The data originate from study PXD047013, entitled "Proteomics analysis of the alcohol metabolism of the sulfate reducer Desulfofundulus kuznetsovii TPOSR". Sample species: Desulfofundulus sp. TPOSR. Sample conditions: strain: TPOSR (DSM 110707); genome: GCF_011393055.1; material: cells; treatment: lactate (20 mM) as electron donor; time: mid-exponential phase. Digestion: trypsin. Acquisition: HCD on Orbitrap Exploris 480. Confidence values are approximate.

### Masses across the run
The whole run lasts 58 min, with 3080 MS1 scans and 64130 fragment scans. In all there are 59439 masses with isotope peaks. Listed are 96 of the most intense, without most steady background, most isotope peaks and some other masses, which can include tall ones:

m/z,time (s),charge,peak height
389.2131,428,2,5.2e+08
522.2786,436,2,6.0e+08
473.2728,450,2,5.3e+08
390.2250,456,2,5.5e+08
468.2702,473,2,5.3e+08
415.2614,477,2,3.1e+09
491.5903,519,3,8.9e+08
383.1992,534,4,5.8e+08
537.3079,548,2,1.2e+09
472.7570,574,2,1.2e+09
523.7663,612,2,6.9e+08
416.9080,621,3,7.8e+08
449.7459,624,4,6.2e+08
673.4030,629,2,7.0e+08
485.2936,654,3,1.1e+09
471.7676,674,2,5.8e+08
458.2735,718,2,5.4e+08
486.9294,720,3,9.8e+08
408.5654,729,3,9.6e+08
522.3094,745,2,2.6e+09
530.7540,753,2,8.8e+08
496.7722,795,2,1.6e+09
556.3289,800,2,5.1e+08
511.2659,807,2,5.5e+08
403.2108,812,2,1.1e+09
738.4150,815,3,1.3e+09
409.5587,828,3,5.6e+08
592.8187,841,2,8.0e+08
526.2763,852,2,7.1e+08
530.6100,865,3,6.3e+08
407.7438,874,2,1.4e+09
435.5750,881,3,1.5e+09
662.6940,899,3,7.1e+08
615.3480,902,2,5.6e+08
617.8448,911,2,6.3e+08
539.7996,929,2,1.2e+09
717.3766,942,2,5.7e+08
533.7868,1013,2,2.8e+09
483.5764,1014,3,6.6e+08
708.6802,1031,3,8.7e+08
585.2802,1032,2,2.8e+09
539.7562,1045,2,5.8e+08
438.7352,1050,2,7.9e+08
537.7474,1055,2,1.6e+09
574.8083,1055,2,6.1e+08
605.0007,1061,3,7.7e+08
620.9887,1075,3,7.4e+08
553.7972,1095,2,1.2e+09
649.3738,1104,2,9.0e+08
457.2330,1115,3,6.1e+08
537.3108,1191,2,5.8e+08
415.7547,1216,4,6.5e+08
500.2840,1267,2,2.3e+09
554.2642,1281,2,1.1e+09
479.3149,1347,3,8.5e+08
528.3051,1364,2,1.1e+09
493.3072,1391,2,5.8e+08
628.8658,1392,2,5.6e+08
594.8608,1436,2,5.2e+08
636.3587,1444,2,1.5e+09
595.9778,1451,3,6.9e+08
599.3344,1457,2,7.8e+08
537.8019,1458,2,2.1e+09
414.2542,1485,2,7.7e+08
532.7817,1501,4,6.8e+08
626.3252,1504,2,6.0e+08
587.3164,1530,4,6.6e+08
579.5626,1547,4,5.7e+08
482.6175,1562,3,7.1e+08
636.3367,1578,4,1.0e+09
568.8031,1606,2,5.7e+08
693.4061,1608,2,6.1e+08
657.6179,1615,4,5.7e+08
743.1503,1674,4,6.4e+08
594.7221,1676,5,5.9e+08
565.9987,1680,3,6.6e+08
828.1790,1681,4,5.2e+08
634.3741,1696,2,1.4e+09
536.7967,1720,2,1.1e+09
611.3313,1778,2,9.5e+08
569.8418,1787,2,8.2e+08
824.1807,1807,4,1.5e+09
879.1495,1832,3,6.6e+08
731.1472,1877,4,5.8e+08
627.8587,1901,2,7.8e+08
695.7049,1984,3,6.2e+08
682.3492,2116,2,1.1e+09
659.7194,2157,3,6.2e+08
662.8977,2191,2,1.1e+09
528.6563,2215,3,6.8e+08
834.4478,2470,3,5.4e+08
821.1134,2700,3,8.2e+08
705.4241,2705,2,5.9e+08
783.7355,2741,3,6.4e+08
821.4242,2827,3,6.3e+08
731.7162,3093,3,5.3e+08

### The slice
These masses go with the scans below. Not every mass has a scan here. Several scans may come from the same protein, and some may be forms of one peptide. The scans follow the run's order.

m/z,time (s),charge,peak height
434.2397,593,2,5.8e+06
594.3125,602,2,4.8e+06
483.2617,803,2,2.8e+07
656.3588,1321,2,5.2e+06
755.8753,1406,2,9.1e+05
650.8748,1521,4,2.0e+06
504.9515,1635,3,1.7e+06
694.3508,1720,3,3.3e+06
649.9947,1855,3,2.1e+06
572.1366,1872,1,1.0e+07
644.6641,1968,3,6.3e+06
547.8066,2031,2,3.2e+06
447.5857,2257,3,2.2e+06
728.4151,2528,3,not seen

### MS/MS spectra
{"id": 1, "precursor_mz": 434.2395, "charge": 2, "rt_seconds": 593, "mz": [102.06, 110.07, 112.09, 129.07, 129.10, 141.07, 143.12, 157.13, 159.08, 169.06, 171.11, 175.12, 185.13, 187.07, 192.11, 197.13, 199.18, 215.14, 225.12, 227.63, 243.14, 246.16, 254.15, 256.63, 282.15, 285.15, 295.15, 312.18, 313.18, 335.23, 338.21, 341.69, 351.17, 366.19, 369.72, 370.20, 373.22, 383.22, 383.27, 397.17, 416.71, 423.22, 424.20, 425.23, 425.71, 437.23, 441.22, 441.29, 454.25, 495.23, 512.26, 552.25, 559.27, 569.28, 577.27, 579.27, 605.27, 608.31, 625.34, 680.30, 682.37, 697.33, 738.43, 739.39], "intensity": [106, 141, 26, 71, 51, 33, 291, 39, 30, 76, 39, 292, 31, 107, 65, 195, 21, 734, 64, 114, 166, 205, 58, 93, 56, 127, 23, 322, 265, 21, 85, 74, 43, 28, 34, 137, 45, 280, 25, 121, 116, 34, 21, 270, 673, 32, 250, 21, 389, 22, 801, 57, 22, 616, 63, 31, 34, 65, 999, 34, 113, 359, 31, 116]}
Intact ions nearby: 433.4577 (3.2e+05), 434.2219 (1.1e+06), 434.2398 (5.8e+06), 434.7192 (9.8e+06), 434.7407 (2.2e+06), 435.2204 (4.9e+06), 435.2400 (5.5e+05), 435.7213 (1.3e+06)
Fragment ions: 175.12 is y_1 +R | 312.18 is y_2 +H | 441.22 is y_3 +E | 512.26 is y_4 +A | 256.63 is y_4(2+) | 625.34 is y_5 +I | 313.18 is y_5(2+) | 738.43 is y_6 +I | 369.72 is y_6(2+) | 243.14 is b_2 +EI | 295.15 is y_2-NH3 | 424.20 is y_3-NH3 | 495.23 is y_4-NH3 | 608.31 is y_5-NH3 | 225.12 is b_2-H2O | 338.21 is b_3-H2O | 102.06 is a_1 | 215.14 is a_2 | 425.23 is parent-H2O(2+) | 157.13 is internal IA-CO | 185.13 is internal IA | 110.07 is immonium H | 112.09 is immonium R-NH3
First choice: EIIAEHR - firm, 99%
Protein: FCD domain-containing protein (GFC01_12865, A0A6N7ISU4, Desulfofundulus thermobenzoicus)

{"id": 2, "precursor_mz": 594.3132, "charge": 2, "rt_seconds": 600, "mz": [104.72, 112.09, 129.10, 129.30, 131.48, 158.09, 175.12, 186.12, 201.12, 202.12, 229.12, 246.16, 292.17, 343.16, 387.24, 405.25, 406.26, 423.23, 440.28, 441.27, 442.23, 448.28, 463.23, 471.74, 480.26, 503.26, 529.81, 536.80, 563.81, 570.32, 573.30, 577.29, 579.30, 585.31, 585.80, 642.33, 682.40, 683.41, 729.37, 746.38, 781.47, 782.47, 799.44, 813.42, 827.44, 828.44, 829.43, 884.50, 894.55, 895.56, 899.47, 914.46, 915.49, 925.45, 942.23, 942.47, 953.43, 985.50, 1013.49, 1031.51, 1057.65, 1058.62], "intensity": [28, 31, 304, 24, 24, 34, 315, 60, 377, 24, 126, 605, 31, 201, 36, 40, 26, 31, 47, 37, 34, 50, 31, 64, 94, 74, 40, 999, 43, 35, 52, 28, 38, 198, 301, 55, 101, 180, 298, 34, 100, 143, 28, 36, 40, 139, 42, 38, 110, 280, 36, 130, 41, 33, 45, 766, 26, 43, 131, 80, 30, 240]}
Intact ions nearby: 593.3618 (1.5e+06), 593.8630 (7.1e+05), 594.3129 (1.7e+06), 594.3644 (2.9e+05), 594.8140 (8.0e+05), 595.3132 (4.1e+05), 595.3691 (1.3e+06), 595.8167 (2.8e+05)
Fragment ions: 175.12 is y_1 +R | 246.16 is y_2 +A | 503.26 is y_4 +QE | 746.38 is y_6 +SR | 423.23 is y_7(2+) +V | 480.26 is y_8(2+) +N | 536.80 is y_9(2+) +I | 229.12 is b_2 +DI | 343.16 is b_3 +N | 442.23 is b_4 +V | 813.42 is b_7 +SRQ | 942.47 is b_8 +E | 471.74 is b_8(2+) | 1013.49 is b_9 +A | 158.09 is y_1-NH3 | 642.33 is y_5-NH3 | 729.37 is y_6-NH3 | 827.44 is y_7-H2O | 828.44 is y_7-NH3 | 925.45 is b_8-NH3 | 463.23 is b_8-NH3(2+) | 201.12 is a_2 | 914.46 is a_8 | 985.50 is a_9 | 585.31 is parent-H2O(2+) | 585.80 is parent-NH3(2+) | 112.09 is immonium R-NH3
First choice: DINVSRQEAR - firm, 99%
Protein: DNA polymerase I (polA, A0A1M6FAG6, Desulfofundulus thermosubterraneus)
Apparently also in the isolation window: KYLVLEHKR (2+), giving 292.17 is b_2 | 405.25 is b_3 | 440.28 is y_3 | 682.40 is y_5 | 781.47 is y_6 | 894.55 is y_7

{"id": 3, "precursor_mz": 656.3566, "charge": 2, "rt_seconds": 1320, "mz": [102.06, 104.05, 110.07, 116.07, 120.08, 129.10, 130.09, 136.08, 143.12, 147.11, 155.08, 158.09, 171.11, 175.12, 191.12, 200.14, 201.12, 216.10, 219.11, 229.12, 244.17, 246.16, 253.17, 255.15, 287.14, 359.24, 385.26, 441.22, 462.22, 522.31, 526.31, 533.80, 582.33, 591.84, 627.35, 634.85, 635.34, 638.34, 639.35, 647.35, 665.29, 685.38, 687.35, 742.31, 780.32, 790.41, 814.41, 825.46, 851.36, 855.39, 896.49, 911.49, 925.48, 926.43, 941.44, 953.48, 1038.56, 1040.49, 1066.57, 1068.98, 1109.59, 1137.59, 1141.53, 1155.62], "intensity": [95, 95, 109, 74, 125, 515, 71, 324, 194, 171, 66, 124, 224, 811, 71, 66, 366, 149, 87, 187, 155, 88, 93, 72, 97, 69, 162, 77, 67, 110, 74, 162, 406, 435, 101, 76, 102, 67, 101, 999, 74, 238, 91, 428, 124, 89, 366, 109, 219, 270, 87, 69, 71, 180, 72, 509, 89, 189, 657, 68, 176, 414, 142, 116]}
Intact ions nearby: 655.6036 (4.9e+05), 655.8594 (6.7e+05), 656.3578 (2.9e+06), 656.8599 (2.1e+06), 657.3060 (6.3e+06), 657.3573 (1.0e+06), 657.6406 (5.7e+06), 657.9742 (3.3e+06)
Fragment ions: 175.12 is y_1 +R | 246.16 is y_2 +A | 359.24 is y_3 +L | 522.31 is y_4 +Y | 685.38 is y_5 +Y | 814.41 is y_6 +E | 591.84 is y_9(2+) +VLR | 627.35 is b_5 | 790.41 is b_6 +Y | 953.48 is b_7 +Y | 1066.57 is b_8 +L | 1137.59 is b_9 +A | 158.09 is y_1-NH3 | 533.80 is y_8-NH3(2+) | 102.06 is a_1 | 201.12 is a_2 | 925.48 is a_7 | 1038.56 is a_8 | 647.35 is parent-H2O(2+) | 136.08 is immonium Y
First choice: EVLREYYLAR - firm, 99%
Protein: Aldehyde:ferredoxin oxidoreductase (SAMN02745219_01158, A0A1M6EA87, Desulfofundulus thermosubterraneus)

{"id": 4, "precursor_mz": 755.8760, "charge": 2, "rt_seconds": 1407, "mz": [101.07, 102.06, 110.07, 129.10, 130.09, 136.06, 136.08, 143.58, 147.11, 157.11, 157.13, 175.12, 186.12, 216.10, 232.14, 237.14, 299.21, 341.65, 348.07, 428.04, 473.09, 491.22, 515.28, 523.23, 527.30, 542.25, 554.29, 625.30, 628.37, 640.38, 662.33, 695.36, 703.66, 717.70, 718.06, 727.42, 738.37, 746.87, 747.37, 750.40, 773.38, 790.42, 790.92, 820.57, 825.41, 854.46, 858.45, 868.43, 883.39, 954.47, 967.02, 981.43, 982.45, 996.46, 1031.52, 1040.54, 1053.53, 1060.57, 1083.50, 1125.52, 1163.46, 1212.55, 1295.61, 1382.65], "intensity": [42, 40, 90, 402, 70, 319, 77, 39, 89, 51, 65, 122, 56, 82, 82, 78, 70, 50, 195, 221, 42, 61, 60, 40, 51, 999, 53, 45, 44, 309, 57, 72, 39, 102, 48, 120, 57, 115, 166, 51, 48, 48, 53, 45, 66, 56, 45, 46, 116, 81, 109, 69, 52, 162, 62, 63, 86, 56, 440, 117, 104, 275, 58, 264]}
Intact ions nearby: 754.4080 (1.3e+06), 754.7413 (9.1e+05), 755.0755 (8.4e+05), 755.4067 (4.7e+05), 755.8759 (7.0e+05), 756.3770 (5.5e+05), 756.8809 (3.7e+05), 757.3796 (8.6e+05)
Fragment ions: 175.12 is y_1 +R | 232.14 is y_2 +G | 625.30 is y_5 +YTE | 883.39 is y_7 +EE | 996.46 is y_8 +L | 1125.52 is y_9 +E | 1212.55 is y_10 +S | 1382.65 is y_12 +GI | 186.12 is b_2 +KG | 299.21 is b_3 +I | 515.28 is b_5 +SE | 628.37 is b_6 +L | 157.11 is y_1-H2O | 868.43 is b_8-H2O | 1031.52 is b_9-H2O | 746.87 is parent-H2O(2+) | 747.37 is parent-NH3(2+) | 102.06 is immonium E | 136.08 is immonium Y
First choice: KGISELEEYTEGR - firm, 99%
Protein: DNA polymerase I (polA, A0A1M6FAG6, Desulfofundulus thermosubterraneus)

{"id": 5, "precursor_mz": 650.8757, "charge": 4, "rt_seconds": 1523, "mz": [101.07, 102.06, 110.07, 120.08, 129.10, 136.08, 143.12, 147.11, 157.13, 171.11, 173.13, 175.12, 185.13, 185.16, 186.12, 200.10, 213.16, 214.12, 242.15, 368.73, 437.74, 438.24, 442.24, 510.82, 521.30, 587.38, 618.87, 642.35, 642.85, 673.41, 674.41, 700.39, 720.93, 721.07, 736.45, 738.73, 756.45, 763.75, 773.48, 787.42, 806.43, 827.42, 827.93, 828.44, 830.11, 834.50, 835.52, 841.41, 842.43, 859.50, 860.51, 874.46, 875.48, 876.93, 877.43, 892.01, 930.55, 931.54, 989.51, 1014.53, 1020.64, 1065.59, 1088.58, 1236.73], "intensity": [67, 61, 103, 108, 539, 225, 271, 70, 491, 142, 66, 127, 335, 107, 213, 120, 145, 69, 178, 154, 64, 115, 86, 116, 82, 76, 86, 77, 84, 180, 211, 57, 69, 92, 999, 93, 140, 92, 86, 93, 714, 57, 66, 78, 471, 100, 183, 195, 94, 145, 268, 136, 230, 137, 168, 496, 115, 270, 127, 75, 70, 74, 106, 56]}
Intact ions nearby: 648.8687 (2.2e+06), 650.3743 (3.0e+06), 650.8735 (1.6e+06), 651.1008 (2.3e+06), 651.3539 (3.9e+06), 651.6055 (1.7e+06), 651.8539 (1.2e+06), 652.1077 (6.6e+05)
Fragment ions: no assignments
First choice: unknown

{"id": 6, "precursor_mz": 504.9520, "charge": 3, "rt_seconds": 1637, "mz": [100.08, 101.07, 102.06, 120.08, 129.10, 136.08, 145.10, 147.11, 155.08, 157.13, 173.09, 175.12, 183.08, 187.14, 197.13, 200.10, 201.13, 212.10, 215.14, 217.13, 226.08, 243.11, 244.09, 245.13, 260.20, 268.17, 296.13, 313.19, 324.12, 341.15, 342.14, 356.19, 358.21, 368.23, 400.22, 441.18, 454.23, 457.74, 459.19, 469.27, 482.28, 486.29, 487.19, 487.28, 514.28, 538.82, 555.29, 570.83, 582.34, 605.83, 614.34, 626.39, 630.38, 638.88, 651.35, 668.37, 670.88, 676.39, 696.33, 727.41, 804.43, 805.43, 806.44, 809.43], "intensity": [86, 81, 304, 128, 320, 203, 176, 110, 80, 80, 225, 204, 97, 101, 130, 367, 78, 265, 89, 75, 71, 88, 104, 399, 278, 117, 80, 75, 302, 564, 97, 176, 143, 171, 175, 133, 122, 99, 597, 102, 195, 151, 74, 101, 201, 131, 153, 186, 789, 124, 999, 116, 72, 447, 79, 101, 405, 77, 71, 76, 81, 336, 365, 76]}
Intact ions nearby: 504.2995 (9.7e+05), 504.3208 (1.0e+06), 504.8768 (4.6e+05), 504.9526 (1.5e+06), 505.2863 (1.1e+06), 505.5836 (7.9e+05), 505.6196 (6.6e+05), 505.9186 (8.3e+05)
Fragment ions: 175.12 is y_1 +R | 400.22 is y_6(2+) | 457.74 is y_7(2+) +D | 514.28 is y_8(2+) +L | 570.83 is y_9(2+) +L | 614.34 is y_10(2+) +S | 670.88 is y_11(2+) +I | 173.09 is b_2 +AT | 486.29 is b_5 +ISL | 368.23 is y_6-CH4SO(2+) | 482.28 is y_8-CH4SO(2+) | 538.82 is y_9-CH4SO(2+) | 582.34 is y_10-CH4SO(2+) | 605.83 is y_10-NH3(2+) | 638.88 is y_11-CH4SO(2+) | 155.08 is b_2-H2O | 268.17 is b_3-H2O | 145.10 is a_2
First choice: ATISLLDM(+15.99)IAHRR - firm, 99%
Protein: Aldehyde:ferredoxin oxidoreductase (SAMN02745219_01158, A0A1M6EA87, Desulfofundulus thermosubterraneus)

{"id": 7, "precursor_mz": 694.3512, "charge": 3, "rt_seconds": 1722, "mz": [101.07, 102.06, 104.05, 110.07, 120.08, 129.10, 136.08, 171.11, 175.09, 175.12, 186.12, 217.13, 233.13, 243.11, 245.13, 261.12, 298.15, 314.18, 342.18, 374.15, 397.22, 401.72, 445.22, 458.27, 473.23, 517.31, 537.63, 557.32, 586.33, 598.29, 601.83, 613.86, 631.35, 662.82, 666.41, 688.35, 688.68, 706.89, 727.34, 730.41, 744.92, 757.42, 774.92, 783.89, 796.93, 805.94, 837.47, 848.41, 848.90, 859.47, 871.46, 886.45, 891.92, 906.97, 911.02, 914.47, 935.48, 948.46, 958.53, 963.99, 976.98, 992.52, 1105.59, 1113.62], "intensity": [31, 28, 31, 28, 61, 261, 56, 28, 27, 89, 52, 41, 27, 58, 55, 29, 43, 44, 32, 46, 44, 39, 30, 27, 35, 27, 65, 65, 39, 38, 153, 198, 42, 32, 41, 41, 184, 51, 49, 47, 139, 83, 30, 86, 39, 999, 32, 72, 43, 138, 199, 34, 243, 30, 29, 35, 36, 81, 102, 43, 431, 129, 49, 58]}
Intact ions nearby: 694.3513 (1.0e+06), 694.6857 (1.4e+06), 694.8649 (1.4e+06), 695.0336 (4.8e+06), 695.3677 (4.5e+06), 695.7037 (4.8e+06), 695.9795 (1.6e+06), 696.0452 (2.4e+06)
Fragment ions: 175.12 is y_1 +R | 401.72 is y_6(2+) | 598.29 is y_9(2+) +YTE | 662.82 is y_10(2+) +E | 727.34 is y_11(2+) +E | 783.89 is y_12(2+) +L | 848.41 is y_13(2+) +E | 891.92 is y_14(2+) +S | 948.46 is y_15(2+) +I | 976.98 is y_16(2+) +G | 186.12 is b_2 +KG | 757.42 is b_7 | 886.45 is b_8 +E | 688.35 is parent-H2O(3+) | 688.68 is parent-NH3(3+) | 102.06 is immonium E | 136.08 is immonium Y
First choice: KGISELEEYTEGRVWER - firm, 99%
Protein: DNA polymerase I (polA, A0A1M6FAG6, Desulfofundulus thermosubterraneus)

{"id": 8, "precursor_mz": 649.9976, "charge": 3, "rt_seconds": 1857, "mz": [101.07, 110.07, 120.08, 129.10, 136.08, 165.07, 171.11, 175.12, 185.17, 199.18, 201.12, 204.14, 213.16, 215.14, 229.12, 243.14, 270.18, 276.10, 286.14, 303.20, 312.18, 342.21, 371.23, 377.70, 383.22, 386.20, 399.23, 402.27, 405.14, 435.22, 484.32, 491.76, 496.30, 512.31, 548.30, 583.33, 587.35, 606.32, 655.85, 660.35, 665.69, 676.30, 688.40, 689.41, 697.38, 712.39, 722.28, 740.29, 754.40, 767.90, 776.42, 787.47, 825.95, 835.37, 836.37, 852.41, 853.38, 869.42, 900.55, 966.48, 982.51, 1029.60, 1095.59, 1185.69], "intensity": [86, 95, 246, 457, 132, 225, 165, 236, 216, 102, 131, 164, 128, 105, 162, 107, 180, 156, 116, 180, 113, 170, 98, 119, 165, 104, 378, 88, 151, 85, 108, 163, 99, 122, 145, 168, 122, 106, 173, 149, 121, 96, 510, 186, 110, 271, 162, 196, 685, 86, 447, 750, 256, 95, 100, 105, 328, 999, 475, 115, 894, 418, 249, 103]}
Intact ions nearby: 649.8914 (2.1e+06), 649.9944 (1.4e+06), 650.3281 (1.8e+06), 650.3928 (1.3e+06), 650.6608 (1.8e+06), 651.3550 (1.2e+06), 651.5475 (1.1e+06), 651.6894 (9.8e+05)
Fragment ions: 175.12 is y_1 +R | 312.18 is y_2 +H | 383.22 is y_3 +A | 496.30 is y_4 +L | 583.33 is y_5 +S | 697.38 is y_6 +N | 754.40 is y_7 +G | 377.70 is y_7(2+) | 869.42 is y_8 +D | 435.22 is y_8(2+) | 982.51 is y_9 +L | 491.76 is y_9(2+) | 1095.59 is y_10 +I | 548.30 is y_10(2+) | 276.10 is b_2 +M(+15.99)Q | 405.14 is b_3 +E | 740.29 is b_6 +STF | 853.38 is b_7 +L | 966.48 is b_8 +I | 676.30 is b_6-CH4SO | 722.28 is b_6-H2O | 835.37 is b_7-H2O | 201.12 is internal SL | 229.12 is internal LD | 286.14 is internal LDG | 342.21 is internal ILD | 386.20 is internal NSLA | 101.07 is immonium Q | 110.07 is immonium H | 120.08 is immonium F | 836.37 is b_7-H2O isotope
First choice: M(+15.99)QESTFLILDGNSLAHR - firm, 99%
Protein: DNA polymerase I (polA, A0A1M6FAG6, Desulfofundulus thermosubterraneus)
Apparently also in the isolation window: LGVEIVTNAVVGK (2+), giving 171.11 is b_2 | 204.14 is y_2 | 270.18 is b_3 | 303.20 is y_3 | 399.23 is b_4 | 402.27 is y_4 | 512.31 is b_5 | 587.35 is y_6 | 688.40 is y_7 | 787.47 is y_8 | 900.55 is y_9 | 1029.60 is y_10 | 1185.69 is y_12

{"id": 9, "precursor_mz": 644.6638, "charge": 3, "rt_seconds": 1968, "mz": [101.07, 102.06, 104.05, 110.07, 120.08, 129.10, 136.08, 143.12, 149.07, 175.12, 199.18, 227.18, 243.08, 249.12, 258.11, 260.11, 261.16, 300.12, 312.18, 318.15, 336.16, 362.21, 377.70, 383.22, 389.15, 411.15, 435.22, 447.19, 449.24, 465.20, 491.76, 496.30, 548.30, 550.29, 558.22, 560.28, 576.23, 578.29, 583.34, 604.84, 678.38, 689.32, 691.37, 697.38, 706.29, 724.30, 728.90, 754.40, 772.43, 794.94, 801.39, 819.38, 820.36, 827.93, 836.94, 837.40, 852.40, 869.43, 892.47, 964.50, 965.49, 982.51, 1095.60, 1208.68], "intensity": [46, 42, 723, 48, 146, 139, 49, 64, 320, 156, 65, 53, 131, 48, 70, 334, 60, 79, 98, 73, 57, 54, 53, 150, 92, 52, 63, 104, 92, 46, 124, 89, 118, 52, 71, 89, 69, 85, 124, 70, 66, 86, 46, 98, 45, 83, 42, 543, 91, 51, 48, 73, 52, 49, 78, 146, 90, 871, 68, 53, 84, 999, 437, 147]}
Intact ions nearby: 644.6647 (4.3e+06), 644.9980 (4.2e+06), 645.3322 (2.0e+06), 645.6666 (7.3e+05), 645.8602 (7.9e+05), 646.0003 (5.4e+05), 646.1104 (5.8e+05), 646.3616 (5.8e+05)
Compared with scan 8, the neutral mass is about 16.00 Da lighter. Shared peaks include that scan's y_7, y_7(2+), y_8, y_8(2+), y_9, y_9(2+), y_10 and y_10(2+). Moved by the same mass: that scan's b_2 to 260.11, b_3 to 389.15, b_6 to 724.30.
Fragment ions: 175.12 is y_1 +R | 312.18 is y_2 +H | 383.22 is y_3 +A | 496.30 is y_4 +L | 583.34 is y_5 +S | 697.38 is y_6 +N | 754.40 is y_7 +G | 377.70 is y_7(2+) | 869.43 is y_8 +D | 435.22 is y_8(2+) | 982.51 is y_9 +L | 491.76 is y_9(2+) | 1095.60 is y_10 +I | 548.30 is y_10(2+) | 1208.68 is y_11 +L | 604.84 is y_11(2+) | 678.38 is y_12(2+) +F | 728.90 is y_13(2+) +T | 772.43 is y_14(2+) +S | 836.94 is y_15(2+) +E | 260.11 is b_2 +MQ | 389.15 is b_3 +E | 724.30 is b_6 +STF | 852.40 is y_8-NH3 | 964.50 is y_9-H2O | 965.49 is y_9-NH3 | 827.93 is y_15-H2O(2+) | 243.08 is b_2-NH3 | 706.29 is b_6-H2O | 819.38 is b_7-H2O | 820.36 is b_7-NH3 | 199.18 is internal LI-CO | 227.18 is internal LI | 249.12 is internal TF | 258.11 is internal QE | 261.16 is internal FL | 318.15 is internal STF-H2O | 336.16 is internal STF | 449.24 is internal STFL | 465.20 is internal ESTF | 101.07 is immonium Q | 102.06 is immonium E | 104.05 is immonium M | 110.07 is immonium H | 120.08 is immonium F
First choice: MQESTFLILDGNSLAHR - firm, 99%
Protein: DNA polymerase I (polA, A0A1M6FAG6, Desulfofundulus thermosubterraneus)

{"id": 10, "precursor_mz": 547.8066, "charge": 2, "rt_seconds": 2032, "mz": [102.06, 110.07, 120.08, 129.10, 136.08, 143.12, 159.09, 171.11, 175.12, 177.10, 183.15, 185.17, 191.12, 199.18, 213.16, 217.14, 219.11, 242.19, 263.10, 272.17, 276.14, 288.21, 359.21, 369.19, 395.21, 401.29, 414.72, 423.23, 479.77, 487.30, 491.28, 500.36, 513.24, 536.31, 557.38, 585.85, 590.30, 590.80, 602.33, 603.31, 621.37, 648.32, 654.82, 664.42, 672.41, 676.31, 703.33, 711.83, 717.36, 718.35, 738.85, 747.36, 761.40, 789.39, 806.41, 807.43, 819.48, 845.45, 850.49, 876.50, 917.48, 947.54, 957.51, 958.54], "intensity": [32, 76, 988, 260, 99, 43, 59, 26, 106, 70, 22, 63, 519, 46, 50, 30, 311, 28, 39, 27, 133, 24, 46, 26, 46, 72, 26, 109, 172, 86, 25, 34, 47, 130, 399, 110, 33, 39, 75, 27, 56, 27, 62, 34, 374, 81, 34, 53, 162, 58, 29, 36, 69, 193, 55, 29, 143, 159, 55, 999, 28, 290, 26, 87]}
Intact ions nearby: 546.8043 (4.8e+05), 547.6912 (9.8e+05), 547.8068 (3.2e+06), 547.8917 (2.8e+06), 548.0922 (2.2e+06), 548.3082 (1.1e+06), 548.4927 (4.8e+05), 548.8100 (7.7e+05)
Fragment ions: 175.12 is y_1 +R | 288.21 is y_2 +I | 401.29 is y_3 +I | 500.36 is y_4 +V | 557.38 is y_5 +G | 672.41 is y_6 +D | 819.48 is y_7 +F | 876.50 is y_8 +G | 947.54 is y_9 +A | 219.11 is b_2 +FA | 276.14 is b_3 +G | 676.31 is b_7-H2O | 789.39 is b_8-H2O | 191.12 is a_2 | 185.17 is internal VI-CO | 213.16 is internal VI | 263.10 is internal FD | 120.08 is immonium F
First choice: FAGFDGVIIR - firm, 99%
Protein: Aldehyde:ferredoxin oxidoreductase (SAMN02745219_01158, A0A1M6EA87, Desulfofundulus thermosubterraneus)
Apparently also in the isolation window: RPDGSYIKFDENAAVIIKDDKSPR (5+), giving 272.17 is y_2 | 359.21 is y_3 | 369.19 is b_3 | 487.30 is y_4 | 513.24 is b_5 | 602.33 is y_5 | 717.36 is y_6 | 845.45 is y_7 | 917.48 is b_8 | 958.54 is y_8

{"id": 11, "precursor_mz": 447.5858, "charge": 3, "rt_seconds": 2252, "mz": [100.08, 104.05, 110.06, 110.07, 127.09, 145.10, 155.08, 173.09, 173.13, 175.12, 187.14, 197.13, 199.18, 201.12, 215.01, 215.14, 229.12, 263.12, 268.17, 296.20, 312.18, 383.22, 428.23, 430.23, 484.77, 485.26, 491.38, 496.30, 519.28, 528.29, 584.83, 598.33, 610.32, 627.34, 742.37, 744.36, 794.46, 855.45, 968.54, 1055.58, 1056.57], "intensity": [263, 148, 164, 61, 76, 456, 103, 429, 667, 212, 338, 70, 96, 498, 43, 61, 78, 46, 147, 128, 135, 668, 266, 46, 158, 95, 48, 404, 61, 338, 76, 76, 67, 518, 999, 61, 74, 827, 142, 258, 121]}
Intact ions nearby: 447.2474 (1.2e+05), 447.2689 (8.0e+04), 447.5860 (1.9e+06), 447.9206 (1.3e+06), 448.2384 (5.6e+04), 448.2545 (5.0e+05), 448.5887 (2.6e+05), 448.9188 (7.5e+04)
Relative to scan 6, the neutral mass is about 172.10 Da lighter. The peaks in common include that scan's b_2 and y_1. Shifted by that mass, divided by the ion's charge: scan 6's y_8(2+) to 428.23 (y_7(2+) here), y_9(2+) to 484.77 (y_8(2+) here), y_10(2+) to 528.29 (y_9(2+) here), y_11(2+) to 584.83 (y_10(2+) here).
Fragment ions: 175.12 is y_1 +R | 312.18 is y_2 +H | 383.22 is y_3 +A | 496.30 is y_4 +I | 627.34 is y_5 +M | 742.37 is y_6 +D | 855.45 is y_7 +L | 428.23 is y_7(2+) | 968.54 is y_8 +L | 484.77 is y_8(2+) | 1055.58 is y_9 +S | 528.29 is y_9(2+) | 584.83 is y_10(2+) +I | 173.09 is b_2 +AT | 610.32 is y_5-NH3 | 519.28 is y_9-H2O(2+) | 155.08 is b_2-H2O | 268.17 is b_3-H2O | 145.10 is a_2 | 173.13 is internal IS-CO | 187.14 is internal TI-CO | 197.13 is internal TI-H2O | 201.12 is internal IS | 215.14 is internal TI | 229.12 is internal LD | 104.05 is immonium M | 110.07 is immonium H
First choice: ATISLLDMIAHR - firm, 99%
Protein: Aldehyde:ferredoxin oxidoreductase (SAMN02745219_01158, A0A1M6EA87, Desulfofundulus thermosubterraneus)

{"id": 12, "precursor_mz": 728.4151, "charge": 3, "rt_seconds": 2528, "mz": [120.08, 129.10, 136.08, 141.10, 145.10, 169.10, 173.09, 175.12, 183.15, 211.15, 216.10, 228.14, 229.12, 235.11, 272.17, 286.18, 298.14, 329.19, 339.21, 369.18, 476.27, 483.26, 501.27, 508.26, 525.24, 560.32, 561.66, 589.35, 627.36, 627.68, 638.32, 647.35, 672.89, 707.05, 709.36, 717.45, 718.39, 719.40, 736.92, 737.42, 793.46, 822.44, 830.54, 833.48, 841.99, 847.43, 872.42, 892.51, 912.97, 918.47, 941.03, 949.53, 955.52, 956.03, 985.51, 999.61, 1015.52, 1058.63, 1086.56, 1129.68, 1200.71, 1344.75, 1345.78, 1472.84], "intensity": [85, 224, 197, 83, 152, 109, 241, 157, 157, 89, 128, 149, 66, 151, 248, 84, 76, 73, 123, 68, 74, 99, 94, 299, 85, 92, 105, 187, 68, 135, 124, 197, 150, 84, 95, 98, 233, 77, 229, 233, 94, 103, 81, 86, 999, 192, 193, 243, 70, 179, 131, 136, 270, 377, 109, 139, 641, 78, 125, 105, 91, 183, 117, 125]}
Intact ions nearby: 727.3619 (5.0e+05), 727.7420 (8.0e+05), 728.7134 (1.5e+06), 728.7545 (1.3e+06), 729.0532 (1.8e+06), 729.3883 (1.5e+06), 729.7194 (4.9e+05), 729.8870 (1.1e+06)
Fragment ions: 175.12 is y_1 +R | 476.27 is y_4 +AMV | 589.35 is y_5 +L | 717.45 is y_6 +K | 830.54 is y_7 +I | 1058.63 is y_9 +DI | 1129.68 is y_10 +A | 1200.71 is y_11 +A | 1344.75 is y_13 +GS | 672.89 is y_13(2+) | 1472.84 is y_14 +Q | 736.92 is y_14(2+) | 793.46 is y_15(2+) +I | 841.99 is y_16(2+) +P | 892.51 is y_17(2+) +T | 949.53 is y_18(2+) +N | 173.09 is b_2 +TA | 286.18 is b_3 +I | 501.27 is b_5 +NT | 955.52 is b_19(2+) | 833.48 is y_16-NH3(2+) | 941.03 is y_18-NH3(2+) | 483.26 is b_5-H2O | 822.44 is b_8-NH3 | 145.10 is a_2 | 183.15 is internal PI-CO | 211.15 is internal PI | 216.10 is internal NT | 228.14 is internal IN | 229.12 is internal DI | 329.19 is internal INT | 339.21 is internal PIQ | 737.42 is y_14(2+) isotope | 956.03 is b_19(2+) isotope
First choice: TAINTPIQGSAADIIKLAMVR - firm, 99%
Protein: DNA polymerase I (polA, A0A1M6FAG6, Desulfofundulus thermosubterraneus)

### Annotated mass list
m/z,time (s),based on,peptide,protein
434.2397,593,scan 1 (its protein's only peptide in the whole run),EIIAEHR,FCD domain-containing protein (A0A6N7ISU4) (rests on one peptide)
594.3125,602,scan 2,DINVSRQEAR,polA
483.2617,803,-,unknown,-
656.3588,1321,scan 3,EVLREYYLAR,Aldehyde:ferredoxin oxidoreductase (A0A1M6EA87)
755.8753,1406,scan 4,KGISELEEYTEGR,polA
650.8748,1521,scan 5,unknown,-
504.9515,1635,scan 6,ATISLLDM(+15.99)IAHRR,Aldehyde:ferredoxin oxidoreductase (A0A1M6EA87)
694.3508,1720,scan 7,KGISELEEYTEGRVWER,polA
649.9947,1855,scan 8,M(+15.99)QESTFLILDGNSLAHR,polA
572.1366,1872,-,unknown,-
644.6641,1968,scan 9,MQESTFLILDGNSLAHR,polA
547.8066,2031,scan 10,FAGFDGVIIR,Aldehyde:ferredoxin oxidoreductase (A0A1M6EA87)
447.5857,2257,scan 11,ATISLLDMIAHR,Aldehyde:ferredoxin oxidoreductase (A0A1M6EA87)
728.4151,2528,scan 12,TAINTPIQGSAADIIKLAMVR,polA

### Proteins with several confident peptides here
- Scans 2, 4, 7, 8, 9 and 12: 5 peptides of DNA polymerase I (polA, A0A1M6FAG6, Desulfofundulus thermosubterraneus). These scans cover residues 1-17, 153-169, 734-743 and 800-820 of its 888 residues.
- Scans 3, 6, 10 and 11: 4 peptides of Aldehyde:ferredoxin oxidoreductase (SAMN02745219_01158, A0A1M6EA87, Desulfofundulus thermosubterraneus). These scans cover residues 104-113, 382-394 and 609-618 of its 650 residues.